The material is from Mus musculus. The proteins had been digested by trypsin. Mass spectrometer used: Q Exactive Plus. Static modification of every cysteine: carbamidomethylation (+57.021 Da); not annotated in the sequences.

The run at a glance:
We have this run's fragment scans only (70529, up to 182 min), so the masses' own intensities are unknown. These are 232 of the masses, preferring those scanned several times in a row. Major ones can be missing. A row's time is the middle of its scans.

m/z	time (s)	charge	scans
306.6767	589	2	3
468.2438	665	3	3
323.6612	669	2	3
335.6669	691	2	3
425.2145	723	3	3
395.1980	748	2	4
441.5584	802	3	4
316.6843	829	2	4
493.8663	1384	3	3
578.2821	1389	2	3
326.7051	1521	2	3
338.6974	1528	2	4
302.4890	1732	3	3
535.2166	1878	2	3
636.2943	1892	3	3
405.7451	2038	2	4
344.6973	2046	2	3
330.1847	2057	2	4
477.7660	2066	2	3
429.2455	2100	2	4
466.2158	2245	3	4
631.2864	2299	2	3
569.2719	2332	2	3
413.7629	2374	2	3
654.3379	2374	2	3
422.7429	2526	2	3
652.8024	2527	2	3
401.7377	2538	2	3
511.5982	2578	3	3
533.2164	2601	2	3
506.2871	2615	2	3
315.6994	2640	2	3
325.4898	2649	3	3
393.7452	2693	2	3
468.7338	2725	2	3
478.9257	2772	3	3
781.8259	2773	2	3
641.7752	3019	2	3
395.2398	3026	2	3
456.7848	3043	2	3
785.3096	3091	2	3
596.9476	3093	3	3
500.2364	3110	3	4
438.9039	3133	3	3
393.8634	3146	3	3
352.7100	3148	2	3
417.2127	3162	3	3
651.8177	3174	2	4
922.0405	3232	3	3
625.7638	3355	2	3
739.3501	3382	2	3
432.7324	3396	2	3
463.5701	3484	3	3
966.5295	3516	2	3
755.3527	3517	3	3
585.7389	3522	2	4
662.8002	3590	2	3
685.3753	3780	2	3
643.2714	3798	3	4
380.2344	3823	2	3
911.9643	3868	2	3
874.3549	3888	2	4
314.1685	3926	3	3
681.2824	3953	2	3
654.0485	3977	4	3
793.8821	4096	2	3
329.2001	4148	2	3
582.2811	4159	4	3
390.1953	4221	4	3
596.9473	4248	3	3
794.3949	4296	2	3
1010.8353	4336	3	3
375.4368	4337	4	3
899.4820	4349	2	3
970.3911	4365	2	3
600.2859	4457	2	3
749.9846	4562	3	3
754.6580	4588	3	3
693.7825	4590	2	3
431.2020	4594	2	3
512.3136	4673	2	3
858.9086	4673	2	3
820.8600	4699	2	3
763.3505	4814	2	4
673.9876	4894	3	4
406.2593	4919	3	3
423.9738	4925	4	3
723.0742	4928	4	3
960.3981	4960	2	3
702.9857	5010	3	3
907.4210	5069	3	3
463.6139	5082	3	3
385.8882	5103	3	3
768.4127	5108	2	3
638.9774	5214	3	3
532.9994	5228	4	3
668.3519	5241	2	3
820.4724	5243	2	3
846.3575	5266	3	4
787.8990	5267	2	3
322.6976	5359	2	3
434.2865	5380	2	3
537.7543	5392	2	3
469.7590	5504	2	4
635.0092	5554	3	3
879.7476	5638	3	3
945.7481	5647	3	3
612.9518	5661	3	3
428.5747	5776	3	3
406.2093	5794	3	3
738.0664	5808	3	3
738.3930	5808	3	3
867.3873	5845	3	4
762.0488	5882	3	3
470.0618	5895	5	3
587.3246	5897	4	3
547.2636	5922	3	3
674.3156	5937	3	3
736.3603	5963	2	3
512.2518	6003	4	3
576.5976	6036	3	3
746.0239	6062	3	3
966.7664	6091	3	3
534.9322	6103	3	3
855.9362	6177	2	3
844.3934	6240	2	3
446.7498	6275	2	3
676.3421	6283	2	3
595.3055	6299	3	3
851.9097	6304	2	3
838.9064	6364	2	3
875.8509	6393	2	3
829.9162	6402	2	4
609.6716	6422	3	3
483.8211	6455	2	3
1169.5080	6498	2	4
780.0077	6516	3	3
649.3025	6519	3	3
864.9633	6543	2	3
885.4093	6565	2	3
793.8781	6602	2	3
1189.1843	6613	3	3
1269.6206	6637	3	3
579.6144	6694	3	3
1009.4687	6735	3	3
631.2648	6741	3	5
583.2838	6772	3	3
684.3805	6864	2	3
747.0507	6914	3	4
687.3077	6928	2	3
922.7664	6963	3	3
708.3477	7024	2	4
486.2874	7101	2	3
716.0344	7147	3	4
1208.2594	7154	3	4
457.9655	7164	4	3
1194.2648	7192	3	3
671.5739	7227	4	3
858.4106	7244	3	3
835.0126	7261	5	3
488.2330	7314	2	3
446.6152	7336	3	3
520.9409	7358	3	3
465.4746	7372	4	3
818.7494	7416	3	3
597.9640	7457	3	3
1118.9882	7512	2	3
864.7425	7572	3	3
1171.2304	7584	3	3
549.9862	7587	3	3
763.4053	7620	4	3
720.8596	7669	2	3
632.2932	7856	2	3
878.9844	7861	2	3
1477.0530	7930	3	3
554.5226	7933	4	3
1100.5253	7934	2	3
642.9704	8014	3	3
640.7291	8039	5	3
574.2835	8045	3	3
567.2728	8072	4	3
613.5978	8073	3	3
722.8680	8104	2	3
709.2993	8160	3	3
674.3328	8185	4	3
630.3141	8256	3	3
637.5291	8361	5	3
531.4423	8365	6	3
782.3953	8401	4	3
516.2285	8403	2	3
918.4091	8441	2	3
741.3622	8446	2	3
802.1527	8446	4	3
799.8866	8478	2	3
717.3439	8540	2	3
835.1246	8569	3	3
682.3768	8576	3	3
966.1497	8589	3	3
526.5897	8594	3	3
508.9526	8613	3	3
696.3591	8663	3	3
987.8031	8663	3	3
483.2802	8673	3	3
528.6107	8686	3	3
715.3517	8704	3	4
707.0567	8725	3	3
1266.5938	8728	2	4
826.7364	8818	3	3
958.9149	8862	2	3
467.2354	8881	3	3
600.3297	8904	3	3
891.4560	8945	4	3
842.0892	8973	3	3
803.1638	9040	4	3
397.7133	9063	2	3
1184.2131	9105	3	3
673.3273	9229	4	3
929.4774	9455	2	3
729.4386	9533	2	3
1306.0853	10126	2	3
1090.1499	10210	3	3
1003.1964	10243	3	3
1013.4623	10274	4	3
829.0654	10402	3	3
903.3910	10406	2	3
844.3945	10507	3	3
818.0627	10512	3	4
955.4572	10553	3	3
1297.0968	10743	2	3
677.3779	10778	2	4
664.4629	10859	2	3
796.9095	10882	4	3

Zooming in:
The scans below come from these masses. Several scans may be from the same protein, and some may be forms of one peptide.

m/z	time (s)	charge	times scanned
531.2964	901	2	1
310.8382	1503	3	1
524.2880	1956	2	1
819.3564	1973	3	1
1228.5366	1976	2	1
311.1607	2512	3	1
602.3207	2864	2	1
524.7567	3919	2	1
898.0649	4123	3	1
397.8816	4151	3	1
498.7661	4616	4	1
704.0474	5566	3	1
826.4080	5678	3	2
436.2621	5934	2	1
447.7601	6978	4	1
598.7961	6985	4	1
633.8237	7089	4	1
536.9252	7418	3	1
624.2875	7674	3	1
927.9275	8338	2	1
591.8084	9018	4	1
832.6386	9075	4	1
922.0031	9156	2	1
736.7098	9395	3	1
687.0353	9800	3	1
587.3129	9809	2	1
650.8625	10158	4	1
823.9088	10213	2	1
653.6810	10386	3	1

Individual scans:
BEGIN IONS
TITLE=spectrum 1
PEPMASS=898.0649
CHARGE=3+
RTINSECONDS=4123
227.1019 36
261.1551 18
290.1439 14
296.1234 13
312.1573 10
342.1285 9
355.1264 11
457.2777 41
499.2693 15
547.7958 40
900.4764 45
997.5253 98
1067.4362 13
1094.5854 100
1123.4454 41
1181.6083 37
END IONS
Match: EAYSGCSGPVDPECSPPPSTSAPVNK selected as M+2
Reliability: 0.90
Protein: Actin filament-associated protein 1 (Afap1, Q80YS6)
Peak identities: {"261.1551": "y2", "457.2777": "y4", "900.4764": "y9", "997.5253": "y10", "499.2693": "y10^2", "1094.5854": "y11", "547.7958": "y11^2", "1181.6083": "y12", "1123.4454": "b11", "227.1019": "PE internal", "312.1573": "PVD internal", "342.1285": "DPE internal"}

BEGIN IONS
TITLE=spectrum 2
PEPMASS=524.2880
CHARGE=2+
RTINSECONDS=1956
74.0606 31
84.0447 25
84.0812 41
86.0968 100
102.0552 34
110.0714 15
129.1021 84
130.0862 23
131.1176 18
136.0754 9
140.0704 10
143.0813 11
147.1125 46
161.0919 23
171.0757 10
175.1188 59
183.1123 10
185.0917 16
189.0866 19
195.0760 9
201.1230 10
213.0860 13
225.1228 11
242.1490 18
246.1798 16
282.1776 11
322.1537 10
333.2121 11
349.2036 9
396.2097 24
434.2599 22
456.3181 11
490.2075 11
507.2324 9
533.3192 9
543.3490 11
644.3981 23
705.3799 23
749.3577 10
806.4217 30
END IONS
Match: LQTEVQTTK
Reliability: 0.98
Protein: Uveal autoantigen with coiled-coil domains and ankyrin repeats (Uaca, Q8CGB3)
Peak identities: {"147.1125": "y1", "349.2036": "y3", "705.3799": "y6", "806.4217": "y7", "242.1490": "b2", "129.1021": "y1-18", "130.0862": "y1-17", "225.1228": "b2-17", "74.0606": "immonium T", "84.0447": "immonium E-18", "84.0812": "immonium K-17", "86.0968": "immonium L/I", "102.0552": "immonium E"}

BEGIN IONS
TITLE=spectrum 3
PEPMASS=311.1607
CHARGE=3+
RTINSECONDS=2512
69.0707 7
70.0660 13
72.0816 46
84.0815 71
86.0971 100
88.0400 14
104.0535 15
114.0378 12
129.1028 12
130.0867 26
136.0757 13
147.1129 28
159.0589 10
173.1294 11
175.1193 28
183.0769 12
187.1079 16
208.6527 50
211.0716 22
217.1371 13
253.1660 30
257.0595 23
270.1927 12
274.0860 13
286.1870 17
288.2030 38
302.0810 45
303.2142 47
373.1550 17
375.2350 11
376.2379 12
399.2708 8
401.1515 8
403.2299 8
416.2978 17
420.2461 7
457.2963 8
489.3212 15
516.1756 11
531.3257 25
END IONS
Match: [Acetyl]-M[Oxidation]NPDLRK
Reliability: 0.99
Protein: Peroxisomal acyl-coenzyme A oxidase 1 (Acox1, Q9R0H0)
Peak identities: {"147.1129": "y1", "303.2142": "y2", "416.2978": "y3", "208.6527": "y3^2", "531.3257": "y4", "401.1515": "b3", "516.1756": "b4", "129.1028": "y1-18", "130.0867": "y1-17", "286.1870": "y2-17", "399.2708": "y3-17", "373.1550": "a3", "270.1927": "LR internal", "70.0660": "immonium P", "84.0815": "immonium K-17", "86.0971": "immonium L/I", "88.0400": "immonium D", "104.0535": "immonium M"}

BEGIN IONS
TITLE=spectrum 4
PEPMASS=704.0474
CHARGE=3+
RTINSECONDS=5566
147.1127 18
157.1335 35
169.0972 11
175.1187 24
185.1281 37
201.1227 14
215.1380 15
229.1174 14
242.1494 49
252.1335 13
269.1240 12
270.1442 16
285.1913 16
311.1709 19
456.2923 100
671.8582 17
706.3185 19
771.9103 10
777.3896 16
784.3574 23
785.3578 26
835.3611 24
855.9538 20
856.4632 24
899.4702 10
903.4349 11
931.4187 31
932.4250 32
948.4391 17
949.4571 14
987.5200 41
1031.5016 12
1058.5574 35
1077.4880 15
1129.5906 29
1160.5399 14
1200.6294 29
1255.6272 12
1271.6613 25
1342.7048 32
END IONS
Match: IAGTPGTGGRLSPENNQVLTK
Reliability: 0.60
Protein: Transcription initiation factor TFIID subunit 12 (Taf12, Q8VE65), if the peptide is right
Peak identities: {"147.1127": "y1", "1129.5906": "y10", "185.1281": "b2", "242.1494": "b3", "157.1335": "a2"}

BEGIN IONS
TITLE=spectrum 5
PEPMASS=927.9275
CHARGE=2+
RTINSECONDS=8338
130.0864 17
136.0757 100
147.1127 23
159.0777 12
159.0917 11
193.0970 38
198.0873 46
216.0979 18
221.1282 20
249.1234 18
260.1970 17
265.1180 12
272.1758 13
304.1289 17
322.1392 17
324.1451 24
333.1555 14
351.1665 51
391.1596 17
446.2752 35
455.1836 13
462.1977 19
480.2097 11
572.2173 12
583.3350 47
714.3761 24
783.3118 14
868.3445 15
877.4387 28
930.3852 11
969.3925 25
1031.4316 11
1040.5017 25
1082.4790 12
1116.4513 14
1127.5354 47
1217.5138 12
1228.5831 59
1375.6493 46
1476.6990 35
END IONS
Match: ASGYTFTSYWMQWVK
Reliability: 0.99
Protein: V303-D-J-C mu protein (V303-D-J-C mu, Q924P9)
Peak identities: {"147.1127": "y1", "877.4387": "y6", "1040.5017": "y7", "1127.5354": "y8", "1228.5831": "y9", "1375.6493": "y10", "1476.6990": "y11", "159.0777": "b2", "216.0979": "b3", "480.2097": "b5", "130.0864": "y1-17", "198.0873": "b3-18", "462.1977": "b5-18", "221.1282": "TF-28 internal", "249.1234": "TF internal", "265.1180": "YT internal", "304.1289": "GYT-18 internal", "322.1392": "GYT internal", "136.0757": "immonium Y", "159.0917": "immonium W"}

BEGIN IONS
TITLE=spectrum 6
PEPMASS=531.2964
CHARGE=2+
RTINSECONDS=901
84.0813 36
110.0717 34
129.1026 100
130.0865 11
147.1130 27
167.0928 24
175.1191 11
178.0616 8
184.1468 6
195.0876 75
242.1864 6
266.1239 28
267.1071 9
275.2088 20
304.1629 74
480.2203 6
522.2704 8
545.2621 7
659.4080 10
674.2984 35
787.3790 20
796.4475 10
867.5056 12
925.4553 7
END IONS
Match: GHAHAAEIKK
Reliability: 0.99
Protein: Triple functional domain protein (Trio, Q0KL02)
Peak identities: {"147.1130": "y1", "275.2088": "y2", "659.4080": "y6", "867.5056": "y8", "195.0876": "b2", "266.1239": "b3", "545.2621": "b6", "674.2984": "b7", "787.3790": "b8", "129.1026": "y1-18", "130.0865": "y1-17", "167.0928": "a2", "242.1864": "IK internal", "84.0813": "immonium K-17", "110.0717": "immonium H"}

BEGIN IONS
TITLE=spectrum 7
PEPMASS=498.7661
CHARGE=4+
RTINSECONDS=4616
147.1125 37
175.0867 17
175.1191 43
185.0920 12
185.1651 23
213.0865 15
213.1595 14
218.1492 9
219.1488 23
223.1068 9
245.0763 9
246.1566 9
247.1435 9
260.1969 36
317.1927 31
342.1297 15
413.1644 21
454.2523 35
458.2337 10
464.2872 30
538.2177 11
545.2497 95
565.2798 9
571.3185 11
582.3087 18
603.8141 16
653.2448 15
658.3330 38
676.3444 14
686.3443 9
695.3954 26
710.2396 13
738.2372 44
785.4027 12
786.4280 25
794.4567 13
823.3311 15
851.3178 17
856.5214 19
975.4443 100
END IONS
Match: CRLDIKPDEAVLQHAAR
Reliability: 0.99
Protein: Apical junction component 1 homolog (Ajm1, A2AJA9)
Peak identities: {"175.1191": "y1", "246.1566": "y2", "317.1927": "y3", "454.2523": "y4", "582.3087": "y5", "695.3954": "y6", "794.4567": "y7", "603.8141": "y11^2", "545.2497": "b4", "658.3330": "b5", "786.4280": "b6", "565.2798": "y5-17", "342.1297": "PDE internal", "413.1644": "PDEA internal"}

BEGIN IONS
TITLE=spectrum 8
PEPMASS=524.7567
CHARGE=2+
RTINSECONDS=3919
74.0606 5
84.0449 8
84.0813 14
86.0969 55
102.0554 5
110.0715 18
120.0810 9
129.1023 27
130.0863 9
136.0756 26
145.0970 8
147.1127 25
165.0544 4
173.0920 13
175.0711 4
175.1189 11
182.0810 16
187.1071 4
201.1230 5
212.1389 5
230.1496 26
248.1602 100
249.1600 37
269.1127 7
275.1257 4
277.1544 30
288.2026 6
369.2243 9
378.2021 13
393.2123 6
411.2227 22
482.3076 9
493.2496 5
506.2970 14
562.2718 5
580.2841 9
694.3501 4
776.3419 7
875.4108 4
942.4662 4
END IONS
Match: HGLANSISSY
Reliability: 0.85
Protein: Triple functional domain protein (Trio, Q0KL02) (or a close relative)
Peak identities: {"182.0810": "y1", "269.1127": "y2", "493.2496": "b5", "580.2841": "b6", "562.2718": "b6-18", "86.0969": "immonium L/I", "110.0715": "immonium H", "136.0756": "immonium Y"}

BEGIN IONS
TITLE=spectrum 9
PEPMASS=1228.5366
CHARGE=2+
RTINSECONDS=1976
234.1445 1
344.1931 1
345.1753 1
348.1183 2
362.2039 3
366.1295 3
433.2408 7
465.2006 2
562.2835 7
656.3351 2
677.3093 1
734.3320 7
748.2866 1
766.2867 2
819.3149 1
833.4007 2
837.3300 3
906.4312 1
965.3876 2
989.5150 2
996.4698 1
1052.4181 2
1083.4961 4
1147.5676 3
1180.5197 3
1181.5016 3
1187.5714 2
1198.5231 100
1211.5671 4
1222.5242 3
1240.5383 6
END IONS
Match: HQGVM[Oxidation]VGM[Oxidation]GQKDCYVGDEAQSK
Reliability: 0.90
Protein: Beta-actin-like protein 2 (Actbl2, Q8BFZ3)
Peak identities: {"234.1445": "y2", "362.2039": "y3", "433.2408": "y4", "562.2835": "y5", "677.3093": "y6", "734.3320": "y7", "833.4007": "y8", "996.4698": "y9", "344.1931": "y3-18", "345.1753": "y3-17"}

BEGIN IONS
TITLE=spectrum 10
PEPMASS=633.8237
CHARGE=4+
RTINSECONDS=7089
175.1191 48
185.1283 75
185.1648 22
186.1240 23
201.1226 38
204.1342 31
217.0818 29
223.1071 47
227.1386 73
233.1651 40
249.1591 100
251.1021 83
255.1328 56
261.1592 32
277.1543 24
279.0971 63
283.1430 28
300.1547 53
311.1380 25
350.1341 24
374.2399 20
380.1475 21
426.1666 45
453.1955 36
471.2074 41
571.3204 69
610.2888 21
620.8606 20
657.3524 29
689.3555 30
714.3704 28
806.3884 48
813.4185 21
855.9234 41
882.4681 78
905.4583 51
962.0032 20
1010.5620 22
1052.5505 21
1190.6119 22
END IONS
Match: LADYFIVVGYDHEKPAGPGEGLGK
Reliability: 0.99
Protein: Myotubularin-related protein 13 (Sbf2, E9PXF8)
Peak identities: {"204.1342": "y2", "374.2399": "y4", "657.3524": "y7", "714.3704": "y8", "882.4681": "y10", "1010.5620": "y11", "806.3884": "y16^2", "855.9234": "y17^2", "905.4583": "y18^2", "962.0032": "y19^2", "185.1283": "b2", "300.1547": "b3", "610.2888": "b5", "186.1240": "y2-18", "350.1341": "ADY internal", "426.1666": "DYF internal"}

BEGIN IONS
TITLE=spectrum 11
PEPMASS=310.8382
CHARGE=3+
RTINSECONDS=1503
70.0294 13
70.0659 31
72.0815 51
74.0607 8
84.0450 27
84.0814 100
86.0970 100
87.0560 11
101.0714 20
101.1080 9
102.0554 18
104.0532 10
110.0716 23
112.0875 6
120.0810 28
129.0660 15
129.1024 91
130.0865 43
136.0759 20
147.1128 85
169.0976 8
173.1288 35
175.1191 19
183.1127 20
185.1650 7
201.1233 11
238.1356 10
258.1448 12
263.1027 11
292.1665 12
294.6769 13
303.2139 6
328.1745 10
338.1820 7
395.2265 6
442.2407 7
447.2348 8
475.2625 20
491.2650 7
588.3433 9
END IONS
Match: NEVLGDRK
Reliability: 0.90
Protein: Phostensin (Ppp1r18, Q8BQ30)
Peak identities: {"147.1128": "y1", "74.0607": "y1^2", "303.2139": "y2", "475.2625": "y4", "238.1356": "y4^2", "588.3433": "y5", "294.6769": "y5^2", "129.1024": "y1-18", "130.0865": "y1-17", "87.0560": "a1", "442.2407": "LGDR internal", "72.0815": "immonium V", "84.0450": "immonium E-18", "84.0814": "immonium K-17", "86.0970": "immonium L/I", "101.1080": "immonium K", "102.0554": "immonium E", "112.0875": "immonium R-17"}

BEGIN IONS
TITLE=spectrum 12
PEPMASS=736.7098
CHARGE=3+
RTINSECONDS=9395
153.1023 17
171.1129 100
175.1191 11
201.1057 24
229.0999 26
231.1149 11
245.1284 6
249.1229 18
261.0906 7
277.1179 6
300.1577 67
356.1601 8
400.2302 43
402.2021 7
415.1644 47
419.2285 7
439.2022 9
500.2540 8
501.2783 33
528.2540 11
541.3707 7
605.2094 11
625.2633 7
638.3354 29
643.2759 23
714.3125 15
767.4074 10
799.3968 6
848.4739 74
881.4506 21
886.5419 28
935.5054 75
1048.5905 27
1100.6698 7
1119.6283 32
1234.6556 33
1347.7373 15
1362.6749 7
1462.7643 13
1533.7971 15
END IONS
Match: GIEFPMADLDALSPIHTPQR
Reliability: 0.99
Protein: TOM1-like protein 2 (Tom1l2, Q5SRX1)
Peak identities: {"175.1191": "y1", "400.2302": "y3", "501.2783": "y4", "638.3354": "y5", "848.4739": "y7", "935.5054": "y8", "1048.5905": "y9", "1119.6283": "y10", "1234.6556": "y11", "1347.7373": "y12", "1462.7643": "y13", "1533.7971": "y14", "767.4074": "y14^2", "881.4506": "y16^2", "171.1129": "b2", "300.1577": "b3", "153.1023": "b2-18", "201.1057": "PM-28 internal", "229.0999": "PM internal", "245.1284": "FP internal", "249.1229": "EF-28 internal", "277.1179": "EF internal", "415.1644": "PMAD internal", "643.2759": "PMADLD internal"}

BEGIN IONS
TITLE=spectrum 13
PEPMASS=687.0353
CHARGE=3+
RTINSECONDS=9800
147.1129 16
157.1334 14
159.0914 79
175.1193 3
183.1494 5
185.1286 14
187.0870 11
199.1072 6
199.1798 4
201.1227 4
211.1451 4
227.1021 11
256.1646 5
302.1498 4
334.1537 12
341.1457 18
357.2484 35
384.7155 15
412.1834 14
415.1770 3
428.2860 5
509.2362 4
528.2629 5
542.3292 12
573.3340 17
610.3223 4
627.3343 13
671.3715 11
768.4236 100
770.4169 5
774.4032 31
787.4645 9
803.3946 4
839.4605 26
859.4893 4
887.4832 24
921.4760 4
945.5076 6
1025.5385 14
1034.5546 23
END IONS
Match: [Acetyl]-KEDLVFIFWAPENAPLK
Reliability: 0.85
Protein: Cofilin-1 (Cfl1, P18760)
Peak identities: {"147.1129": "y1", "357.2484": "y3", "428.2860": "y4", "542.3292": "y5", "671.3715": "y6", "768.4236": "y7", "384.7155": "y7^2", "839.4605": "y8", "1025.5385": "y9", "415.1770": "b3", "528.2629": "b4", "627.3343": "b5", "774.4032": "b6", "887.4832": "b7", "1034.5546": "b8", "859.4893": "a7", "183.1494": "PL-28 internal", "199.1072": "PE-28 internal", "211.1451": "PL internal", "227.1021": "PE internal", "334.1537": "FW internal", "341.1457": "PEN internal", "412.1834": "APEN internal", "509.2362": "PENAP internal", "159.0914": "immonium W"}

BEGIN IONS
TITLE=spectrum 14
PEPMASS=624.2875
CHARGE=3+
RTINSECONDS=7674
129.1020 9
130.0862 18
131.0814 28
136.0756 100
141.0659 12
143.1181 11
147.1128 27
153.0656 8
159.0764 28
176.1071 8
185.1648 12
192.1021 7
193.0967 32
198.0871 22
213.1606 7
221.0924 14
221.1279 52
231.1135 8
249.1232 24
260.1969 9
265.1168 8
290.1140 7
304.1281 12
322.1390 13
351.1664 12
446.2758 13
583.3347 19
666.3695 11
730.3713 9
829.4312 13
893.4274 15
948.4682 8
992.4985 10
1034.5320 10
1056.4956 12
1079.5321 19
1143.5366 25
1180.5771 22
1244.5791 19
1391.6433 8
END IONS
Against scan 5, the neutral mass is about 16.00 Da heavier. Recurring here: that scan's b2 and y1. Moved by the same mass: scan 5's y6 to 893.4274, y7 to 1056.4956, y8 to 1143.5366, y9 to 1244.5791, y10 to 1391.6433.
Match: ASGYTFTSYWM[Oxidation]QWVK
Reliability: 0.99
Protein: V303-D-J-C mu protein (V303-D-J-C mu, Q924P9)
Peak identities: {"147.1128": "y1", "893.4274": "y6", "1056.4956": "y7", "1143.5366": "y8", "1244.5791": "y9", "1391.6433": "y10", "159.0764": "b2", "129.1020": "y1-18", "130.0862": "y1-17", "829.4312": "y6-64", "992.4985": "y7-64", "1079.5321": "y8-64", "1180.5771": "y9-64", "141.0659": "b2-18", "198.0871": "b3-18", "131.0814": "a2", "193.0967": "GY-28 internal", "221.0924": "GY internal", "221.1279": "TF-28 internal", "231.1135": "TF-18 internal", "249.1232": "TF internal", "265.1168": "YT internal", "304.1281": "GYT-18 internal", "322.1390": "GYT internal", "136.0756": "immonium Y"}

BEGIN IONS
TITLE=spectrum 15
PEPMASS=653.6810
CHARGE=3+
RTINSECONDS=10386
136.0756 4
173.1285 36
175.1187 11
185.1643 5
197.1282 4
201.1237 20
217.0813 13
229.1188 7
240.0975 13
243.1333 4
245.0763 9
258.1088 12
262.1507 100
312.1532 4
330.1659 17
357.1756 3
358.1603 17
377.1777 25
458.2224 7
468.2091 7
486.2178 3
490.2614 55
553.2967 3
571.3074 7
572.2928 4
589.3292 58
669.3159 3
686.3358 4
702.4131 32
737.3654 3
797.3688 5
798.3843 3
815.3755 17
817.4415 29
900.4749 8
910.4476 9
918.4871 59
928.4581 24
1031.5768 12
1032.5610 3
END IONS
Match: SLEQLDELITDLVIDSR
Reliability: 0.99
Protein: Apical junction component 1 homolog (Ajm1, A2AJA9)
Peak identities: {"175.1187": "y1", "262.1507": "y2", "377.1777": "y3", "490.2614": "y4", "589.3292": "y5", "702.4131": "y6", "817.4415": "y7", "918.4871": "y8", "1031.5768": "y9", "201.1237": "b2", "330.1659": "b3", "458.2224": "b4", "571.3074": "b5", "686.3358": "b6", "815.3755": "b7", "928.4581": "b8", "900.4749": "y8-18", "312.1532": "b3-18", "553.2967": "b5-18", "797.3688": "b7-18", "910.4476": "b8-18", "173.1285": "a2", "217.0813": "TD internal", "229.1188": "LD internal", "240.0975": "EQ-18 internal", "243.1333": "LE internal", "245.0763": "DE internal", "258.1088": "EQ internal", "357.1756": "QLD internal", "358.1603": "LDE internal", "486.2178": "EQLD internal"}

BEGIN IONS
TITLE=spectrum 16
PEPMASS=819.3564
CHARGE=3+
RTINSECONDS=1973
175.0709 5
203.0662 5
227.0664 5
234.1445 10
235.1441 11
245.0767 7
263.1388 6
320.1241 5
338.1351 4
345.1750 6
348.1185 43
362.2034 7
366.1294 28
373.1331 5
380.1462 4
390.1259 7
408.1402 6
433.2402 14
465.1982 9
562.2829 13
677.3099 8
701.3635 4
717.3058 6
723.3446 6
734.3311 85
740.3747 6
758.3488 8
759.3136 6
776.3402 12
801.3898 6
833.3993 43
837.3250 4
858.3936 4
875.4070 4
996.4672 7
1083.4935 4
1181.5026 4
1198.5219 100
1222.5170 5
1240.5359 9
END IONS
The same neutral mass as scan 9, in a different charge state and at about the same time. Recurring here: scan 9's y2, y3, y4, y5, y6, y7, y8 and y9.
Match: HQGVM[Oxidation]VGM[Oxidation]GQKDCYVGDEAQSK
Reliability: 0.90
Protein: Beta-actin-like protein 2 (Actbl2, Q8BFZ3)
Peak identities: {"234.1445": "y2", "362.2034": "y3", "433.2402": "y4", "562.2829": "y5", "677.3099": "y6", "734.3311": "y7", "833.3993": "y8", "996.4672": "y9", "465.1982": "b9^2", "345.1750": "y3-17", "717.3058": "y7-17", "373.1331": "GDEA internal"}

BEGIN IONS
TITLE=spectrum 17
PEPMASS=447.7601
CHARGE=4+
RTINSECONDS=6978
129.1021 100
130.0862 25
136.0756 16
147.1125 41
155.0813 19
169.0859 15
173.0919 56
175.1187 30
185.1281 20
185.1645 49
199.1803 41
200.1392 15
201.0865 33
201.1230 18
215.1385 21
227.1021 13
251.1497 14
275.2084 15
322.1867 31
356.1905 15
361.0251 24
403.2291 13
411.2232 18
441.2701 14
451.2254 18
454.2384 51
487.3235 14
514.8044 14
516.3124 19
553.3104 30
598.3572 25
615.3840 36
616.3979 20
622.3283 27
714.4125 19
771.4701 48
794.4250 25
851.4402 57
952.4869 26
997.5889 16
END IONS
Match: AELINIHHLMVELKK
Reliability: 0.90
Protein: Vacuolar protein sorting-associated protein 52 homolog (Vps52, Q8C754)
Peak identities: {"147.1125": "y1", "275.2084": "y2", "616.3979": "y5", "997.5889": "y8", "201.0865": "b2", "129.1021": "y1-18", "130.0862": "y1-17", "173.0919": "a2"}

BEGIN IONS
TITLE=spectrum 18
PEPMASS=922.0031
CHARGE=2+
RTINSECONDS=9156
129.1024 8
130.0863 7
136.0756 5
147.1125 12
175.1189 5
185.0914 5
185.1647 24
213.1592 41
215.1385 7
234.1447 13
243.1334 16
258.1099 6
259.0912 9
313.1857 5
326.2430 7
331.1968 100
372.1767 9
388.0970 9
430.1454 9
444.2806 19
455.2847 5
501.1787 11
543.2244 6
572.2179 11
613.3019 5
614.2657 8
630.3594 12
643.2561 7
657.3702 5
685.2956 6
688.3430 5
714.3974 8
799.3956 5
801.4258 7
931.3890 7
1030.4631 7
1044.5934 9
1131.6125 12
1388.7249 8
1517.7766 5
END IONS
Match: LVIEEQSGPFIWIPSK
Reliability: 0.99
Protein: Disks large homolog 2 (Dlg2, Q91XM9)
Peak identities: {"147.1125": "y1", "234.1447": "y2", "331.1968": "y3", "444.2806": "y4", "630.3594": "y5", "1044.5934": "y9", "1131.6125": "y10", "1388.7249": "y12", "213.1592": "b2", "326.2430": "b3", "455.2847": "b4", "129.1024": "y1-18", "130.0863": "y1-17", "313.1857": "y3-18", "185.1647": "a2", "185.0914": "PS internal", "215.1385": "IE-28 internal", "243.1334": "IE internal", "258.1099": "EQ internal", "259.0912": "EE internal", "372.1767": "IEE internal", "657.3702": "PFIWI internal"}

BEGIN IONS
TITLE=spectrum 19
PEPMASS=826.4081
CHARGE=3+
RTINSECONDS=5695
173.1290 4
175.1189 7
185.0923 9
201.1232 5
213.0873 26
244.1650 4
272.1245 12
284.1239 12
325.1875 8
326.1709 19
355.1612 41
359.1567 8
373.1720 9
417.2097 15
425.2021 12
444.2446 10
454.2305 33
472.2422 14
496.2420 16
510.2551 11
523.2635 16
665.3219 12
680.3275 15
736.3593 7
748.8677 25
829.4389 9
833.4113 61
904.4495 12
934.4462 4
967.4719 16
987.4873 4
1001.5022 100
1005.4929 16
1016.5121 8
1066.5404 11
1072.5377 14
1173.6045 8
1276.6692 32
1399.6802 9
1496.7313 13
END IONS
Match: AAETVPDLPSPPTEAPAPASNTSTR
Reliability: 0.99
Protein: TOM1-like protein 2 (Tom1l2, Q5SRX1)
Peak identities: {"175.1189": "y1", "665.3219": "y6", "736.3593": "y7", "833.4113": "y8", "417.2097": "y8^2", "904.4495": "y9", "1001.5022": "y10", "1072.5377": "y11", "1399.6802": "y14", "1496.7313": "y15", "748.8677": "y15^2", "272.1245": "b3", "373.1720": "b4", "472.2422": "b5", "355.1612": "b4-18", "454.2305": "b5-18", "444.2446": "a5", "173.1290": "TV-28 internal", "185.0923": "PS internal", "201.1232": "TV internal", "213.0873": "PD internal", "326.1709": "PDL internal", "425.2021": "PPTE internal", "496.2420": "PPTEA internal", "510.2551": "PDLPS internal"}

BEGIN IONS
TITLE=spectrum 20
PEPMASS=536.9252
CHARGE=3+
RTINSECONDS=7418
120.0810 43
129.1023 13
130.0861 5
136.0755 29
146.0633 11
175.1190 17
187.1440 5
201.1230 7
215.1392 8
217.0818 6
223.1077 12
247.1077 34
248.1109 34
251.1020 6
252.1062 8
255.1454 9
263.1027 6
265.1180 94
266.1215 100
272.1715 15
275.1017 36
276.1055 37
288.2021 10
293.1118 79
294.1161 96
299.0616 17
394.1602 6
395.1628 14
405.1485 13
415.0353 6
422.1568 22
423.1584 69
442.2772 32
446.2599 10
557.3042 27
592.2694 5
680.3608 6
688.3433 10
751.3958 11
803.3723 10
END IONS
Match: LTSEEVFDMDGIPR
Reliability: 0.99
Protein: Serine/threonine-protein phosphatase 2B catalytic subunit beta isoform (Ppp3cb, P48453)
Peak identities: {"175.1190": "y1", "272.1715": "y2", "442.2772": "y4", "557.3042": "y5", "688.3433": "y6", "803.3723": "y7", "215.1392": "b2", "255.1454": "y2-17", "187.1440": "a2", "120.0810": "immonium F"}

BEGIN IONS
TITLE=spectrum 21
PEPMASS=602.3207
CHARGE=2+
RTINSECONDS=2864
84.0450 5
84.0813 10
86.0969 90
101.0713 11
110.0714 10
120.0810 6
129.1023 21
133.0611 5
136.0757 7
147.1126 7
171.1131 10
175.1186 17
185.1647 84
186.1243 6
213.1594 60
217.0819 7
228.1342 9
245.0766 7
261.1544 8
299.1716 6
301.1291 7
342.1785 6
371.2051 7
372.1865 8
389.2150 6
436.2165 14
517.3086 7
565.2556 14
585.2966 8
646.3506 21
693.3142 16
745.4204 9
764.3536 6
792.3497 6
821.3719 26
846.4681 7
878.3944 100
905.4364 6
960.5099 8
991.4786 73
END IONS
Match: LVIGGAQESSSR
Reliability: 0.99
Protein: Phostensin (Ppp1r18, Q8BQ30)
Peak identities: {"175.1186": "y1", "436.2165": "y4", "565.2556": "y5", "693.3142": "y6", "764.3536": "y7", "821.3719": "y8", "878.3944": "y9", "991.4786": "y10", "213.1594": "b2", "185.1647": "a2", "171.1131": "IG internal", "217.0819": "ES internal", "228.1342": "IGG internal", "299.1716": "IGGA internal", "84.0450": "immonium E-18", "86.0969": "immonium L/I", "101.0713": "immonium Q"}

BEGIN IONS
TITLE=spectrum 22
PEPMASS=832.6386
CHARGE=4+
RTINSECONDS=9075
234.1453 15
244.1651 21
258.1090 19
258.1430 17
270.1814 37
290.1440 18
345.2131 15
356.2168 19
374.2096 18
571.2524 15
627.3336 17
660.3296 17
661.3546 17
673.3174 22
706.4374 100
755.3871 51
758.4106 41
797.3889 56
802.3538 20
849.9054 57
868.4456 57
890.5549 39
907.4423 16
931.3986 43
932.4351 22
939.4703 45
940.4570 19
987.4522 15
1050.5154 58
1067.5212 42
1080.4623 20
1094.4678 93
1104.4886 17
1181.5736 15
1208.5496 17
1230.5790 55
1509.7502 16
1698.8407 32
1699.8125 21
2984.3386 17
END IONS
Match: LLEAAEQLAQTGECDPEEIYQAAHQLEDR
Reliability: 0.90
Protein: Triple functional domain protein (Trio, Q0KL02)
Peak identities: {"290.1440": "y2", "660.3296": "y5", "797.3889": "y6", "939.4703": "y8", "1067.5212": "y9", "1230.5790": "y10", "1698.8407": "y14", "849.9054": "y14^2", "987.4522": "y16^2", "1080.4623": "y18^2", "356.2168": "b3", "627.3336": "b6", "755.3871": "b7", "1050.5154": "y9-17", "258.1090": "EQ internal"}

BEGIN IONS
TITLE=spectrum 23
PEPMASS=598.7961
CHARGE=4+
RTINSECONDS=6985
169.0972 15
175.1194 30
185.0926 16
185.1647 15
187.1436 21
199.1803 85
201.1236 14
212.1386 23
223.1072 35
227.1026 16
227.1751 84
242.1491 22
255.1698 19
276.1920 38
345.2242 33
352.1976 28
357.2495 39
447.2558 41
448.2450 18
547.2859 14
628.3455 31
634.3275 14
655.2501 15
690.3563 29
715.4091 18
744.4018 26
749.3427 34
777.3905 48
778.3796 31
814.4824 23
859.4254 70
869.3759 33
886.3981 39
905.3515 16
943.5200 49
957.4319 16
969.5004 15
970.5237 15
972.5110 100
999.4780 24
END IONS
Match: TLHWDTDPSVLQLHSDSDLGR
Reliability: 0.90
Protein: Cytoplasmic dynein 1 intermediate chain 2 (Dync1i2, D6Q0F5)
Peak identities: {"175.1194": "y1", "345.2242": "y3", "547.2859": "y5", "749.3427": "y7", "886.3981": "y8", "999.4780": "y9", "352.1976": "b3", "869.3759": "b7", "187.1436": "a2"}

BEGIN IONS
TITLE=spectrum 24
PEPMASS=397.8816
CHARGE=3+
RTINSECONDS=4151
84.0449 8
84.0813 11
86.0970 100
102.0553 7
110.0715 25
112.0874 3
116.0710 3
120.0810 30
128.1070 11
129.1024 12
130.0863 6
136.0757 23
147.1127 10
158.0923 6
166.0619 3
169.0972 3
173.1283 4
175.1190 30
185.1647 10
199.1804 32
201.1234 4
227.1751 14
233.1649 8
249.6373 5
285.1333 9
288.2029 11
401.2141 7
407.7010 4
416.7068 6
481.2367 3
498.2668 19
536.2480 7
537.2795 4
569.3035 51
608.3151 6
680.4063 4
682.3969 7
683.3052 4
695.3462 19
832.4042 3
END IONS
Match: VLFHSASFQR
Reliability: 0.99
Protein: Myotubularin-related protein 13 (Sbf2, E9PXF8)
Peak identities: {"175.1190": "y1", "537.2795": "y4", "608.3151": "y5", "695.3462": "y6", "832.4042": "y7", "416.7068": "y7^2", "158.0923": "y1-17", "407.7010": "y7-18^2", "481.2367": "y8-18^2", "185.1647": "a2", "285.1333": "FH internal", "84.0449": "immonium Q-17", "86.0970": "immonium L/I", "110.0715": "immonium H", "112.0874": "immonium R-17", "120.0810": "immonium F"}

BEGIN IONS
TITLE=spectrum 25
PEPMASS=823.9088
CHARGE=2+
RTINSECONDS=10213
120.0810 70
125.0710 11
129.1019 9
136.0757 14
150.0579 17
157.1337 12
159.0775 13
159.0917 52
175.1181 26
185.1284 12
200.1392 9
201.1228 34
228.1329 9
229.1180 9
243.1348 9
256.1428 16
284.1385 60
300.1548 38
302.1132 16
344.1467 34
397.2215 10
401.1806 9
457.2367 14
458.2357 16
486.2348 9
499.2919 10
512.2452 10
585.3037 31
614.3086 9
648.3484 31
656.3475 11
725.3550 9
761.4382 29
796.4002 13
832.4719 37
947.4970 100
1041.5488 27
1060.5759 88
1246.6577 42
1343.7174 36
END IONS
Match: ALDWVASANLLDDIM
Reliability: 0.99
Protein: Apical junction component 1 homolog (Ajm1, A2AJA9)
Peak identities: {"150.0579": "y1", "185.1284": "b2", "300.1548": "b3", "486.2348": "b4", "585.3037": "b5", "656.3475": "b6", "1041.5488": "b10", "725.3550": "b7-18", "796.4002": "b8-18", "157.1337": "a2", "344.1467": "LDD internal", "401.1806": "DWV internal", "159.0917": "immonium W"}

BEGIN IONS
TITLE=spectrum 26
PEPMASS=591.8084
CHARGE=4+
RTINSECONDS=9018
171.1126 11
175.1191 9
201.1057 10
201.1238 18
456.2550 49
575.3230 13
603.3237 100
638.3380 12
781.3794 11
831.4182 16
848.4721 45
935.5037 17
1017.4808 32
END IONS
Relative to scan 12, the neutral mass is about 156.10 Da heavier. The peaks in common include scan 12's y1, y5, y7 and y8. Moved by the same mass: that scan's b3 to 456.2550 (b4 here).
Match: RGIEFPMADLDALSPIHTPQR
Reliability: 0.90
Protein: TOM1-like protein 2 (Tom1l2, Q5SRX1)
Peak identities: {"175.1191": "y1", "638.3380": "y5", "848.4721": "y7", "935.5037": "y8", "456.2550": "b4", "603.3237": "b5", "831.4182": "b7", "1017.4808": "b9", "171.1126": "GI internal", "201.1238": "LS internal"}

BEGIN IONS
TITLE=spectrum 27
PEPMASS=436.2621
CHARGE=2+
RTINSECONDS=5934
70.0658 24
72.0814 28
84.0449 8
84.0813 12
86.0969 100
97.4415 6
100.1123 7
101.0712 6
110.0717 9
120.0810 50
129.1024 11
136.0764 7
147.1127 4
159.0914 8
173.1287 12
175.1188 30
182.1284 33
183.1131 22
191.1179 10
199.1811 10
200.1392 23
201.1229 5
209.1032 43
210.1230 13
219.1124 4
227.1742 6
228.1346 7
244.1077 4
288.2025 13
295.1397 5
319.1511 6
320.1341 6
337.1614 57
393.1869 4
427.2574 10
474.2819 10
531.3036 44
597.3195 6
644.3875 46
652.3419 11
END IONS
Match: QVLGWIR
Reliability: 0.99
Protein: Triple functional domain protein (Trio, Q0KL02) (or a close relative)
Peak identities: {"175.1188": "y1", "288.2025": "y2", "474.2819": "y3", "531.3036": "y4", "644.3875": "y5", "228.1346": "b2", "210.1230": "b2-18", "101.0712": "a1", "200.1392": "a2", "427.2574": "precursor-18^2", "244.1077": "GW internal", "72.0814": "immonium V", "84.0449": "immonium Q-17", "86.0969": "immonium L/I", "159.0914": "immonium W"}

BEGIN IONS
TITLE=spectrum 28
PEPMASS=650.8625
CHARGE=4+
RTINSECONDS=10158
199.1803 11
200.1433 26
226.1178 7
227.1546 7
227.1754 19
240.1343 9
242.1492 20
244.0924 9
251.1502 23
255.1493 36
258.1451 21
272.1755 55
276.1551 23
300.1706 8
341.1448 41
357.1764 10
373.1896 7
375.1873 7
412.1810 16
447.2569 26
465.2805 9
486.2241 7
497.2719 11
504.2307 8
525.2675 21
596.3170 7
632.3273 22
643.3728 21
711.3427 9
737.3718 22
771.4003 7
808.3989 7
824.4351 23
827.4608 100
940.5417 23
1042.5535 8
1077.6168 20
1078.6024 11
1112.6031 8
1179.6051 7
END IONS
Match: WLPAGDALLQMITIHLPSPVTAQK
Reliability: 0.90
Protein: Elongation factor 2 (Eef2, P58252)
Peak identities: {"447.2569": "y4", "643.3728": "y6", "827.4608": "y8", "940.5417": "y9", "1077.6168": "y10", "300.1706": "b2", "711.3427": "b7", "824.4351": "b8", "258.1451": "y2-17", "1179.6051": "b11-17", "272.1755": "a2", "199.1803": "LL-28 internal", "226.1178": "PAG internal", "227.1754": "LL internal", "242.1492": "LQ internal", "244.0924": "AGD internal", "251.1502": "IH internal", "341.1448": "PAGD internal", "357.1764": "GDAL internal", "373.1896": "LQM internal", "412.1810": "PAGDA internal", "465.2805": "ITIH internal", "497.2719": "PVTAQ internal", "525.2675": "PAGDAL internal"}

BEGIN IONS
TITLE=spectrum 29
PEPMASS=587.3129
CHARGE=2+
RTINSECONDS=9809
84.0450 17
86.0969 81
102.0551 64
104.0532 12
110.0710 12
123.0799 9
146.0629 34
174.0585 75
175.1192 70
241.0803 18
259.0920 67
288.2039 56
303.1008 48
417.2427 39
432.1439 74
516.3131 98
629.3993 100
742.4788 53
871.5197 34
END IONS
Match: [Acetyl]-MEELIVELR
Reliability: 0.99
Protein: Actin filament-associated protein 1 (Afap1, Q80YS6)
Peak identities: {"175.1192": "y1", "288.2039": "y2", "417.2427": "y3", "516.3131": "y4", "629.3993": "y5", "742.4788": "y6", "871.5197": "y7", "174.0585": "b1", "303.1008": "b2", "432.1439": "b3", "146.0629": "a1", "241.0803": "EE-18 internal", "259.0920": "EE internal", "84.0450": "immonium E-18", "86.0969": "immonium L/I", "102.0551": "immonium E", "104.0532": "immonium M"}

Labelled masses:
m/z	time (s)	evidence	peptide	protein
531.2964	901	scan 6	GHAHAAEIKK	Trio
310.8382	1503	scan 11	NEVLGDRK	Ppp1r18
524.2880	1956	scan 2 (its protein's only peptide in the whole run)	LQTEVQTTK	Uaca (rests on one peptide)
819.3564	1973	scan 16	HQGVM[Oxidation]VGM[Oxidation]GQKDCYVGDEAQSK	Actbl2
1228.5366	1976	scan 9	HQGVM[Oxidation]VGM[Oxidation]GQKDCYVGDEAQSK	Actbl2
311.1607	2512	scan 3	[Acetyl]-M[Oxidation]NPDLRK	Acox1
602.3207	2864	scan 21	LVIGGAQESSSR	Ppp1r18
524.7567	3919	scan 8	HGLANSISSY	Trio (or a close relative)
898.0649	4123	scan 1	EAYSGCSGPVDPECSPPPSTSAPVNK selected as M+2	Afap1
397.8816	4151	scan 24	VLFHSASFQR	Sbf2
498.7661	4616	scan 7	CRLDIKPDEAVLQHAAR	Ajm1
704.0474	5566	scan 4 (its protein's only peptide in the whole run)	IAGTPGTGGRLSPENNQVLTK (uncertain)	Taf12, if the peptide is right (rests on one peptide)
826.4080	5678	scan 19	AAETVPDLPSPPTEAPAPASNTSTR	Tom1l2
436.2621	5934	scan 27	QVLGWIR	Trio (or a close relative)
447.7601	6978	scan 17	AELINIHHLMVELKK	Vps52
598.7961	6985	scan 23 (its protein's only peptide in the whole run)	TLHWDTDPSVLQLHSDSDLGR	Dync1i2 (rests on one peptide)
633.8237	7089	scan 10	LADYFIVVGYDHEKPAGPGEGLGK	Sbf2
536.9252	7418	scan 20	LTSEEVFDMDGIPR	Ppp3cb
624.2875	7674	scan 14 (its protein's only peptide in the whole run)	ASGYTFTSYWM[Oxidation]QWVK	V303-D-J-C mu (rests on one peptide)
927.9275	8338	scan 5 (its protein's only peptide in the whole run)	ASGYTFTSYWMQWVK	V303-D-J-C mu (rests on one peptide)
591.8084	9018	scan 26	RGIEFPMADLDALSPIHTPQR	Tom1l2
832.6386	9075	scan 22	LLEAAEQLAQTGECDPEEIYQAAHQLEDR	Trio
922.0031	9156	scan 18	LVIEEQSGPFIWIPSK	Dlg2
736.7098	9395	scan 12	GIEFPMADLDALSPIHTPQR	Tom1l2
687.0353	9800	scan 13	[Acetyl]-KEDLVFIFWAPENAPLK	Cfl1
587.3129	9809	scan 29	[Acetyl]-MEELIVELR	Afap1
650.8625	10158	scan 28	WLPAGDALLQMITIHLPSPVTAQK	Eef2
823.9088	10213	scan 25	ALDWVASANLLDDIM	Ajm1
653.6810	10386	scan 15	SLEQLDELITDLVIDSR	Ajm1

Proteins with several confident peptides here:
- Scans 1 and 29: 2 peptides of Actin filament-associated protein 1 (Afap1, Q80YS6). These scans cover residues 1-9 and 245-270 of its 731 residues.
- Scans 6, 8, 22 and 27: 4 peptides of Triple functional domain protein (Trio, Q0KL02). These scans cover residues 627-655, 918-924, 1210-1219 and 1412-1421 of its 3102 residues. 2 of the peptides could also come from a close relative.
- Scans 7, 15 and 25: 3 peptides of Apical junction component 1 homolog (Ajm1, A2AJA9). These scans cover residues 186-202, 576-592 and 960-974 of its 974 residues.
- Scans 10 and 24: 2 peptides of Myotubularin-related protein 13 (Sbf2, E9PXF8). These scans cover residues 4-27 and 224-233 of its 1872 residues.
- Scans 11 and 21: 2 peptides of Phostensin (Ppp1r18, Q8BQ30). These scans cover residues 107-114 and 155-166 of its 594 residues.
- Scans 12, 19 and 26: 3 peptides of TOM1-like protein 2 (Tom1l2, Q5SRX1). These scans cover residues 147-167 and 470-494 of its 507 residues.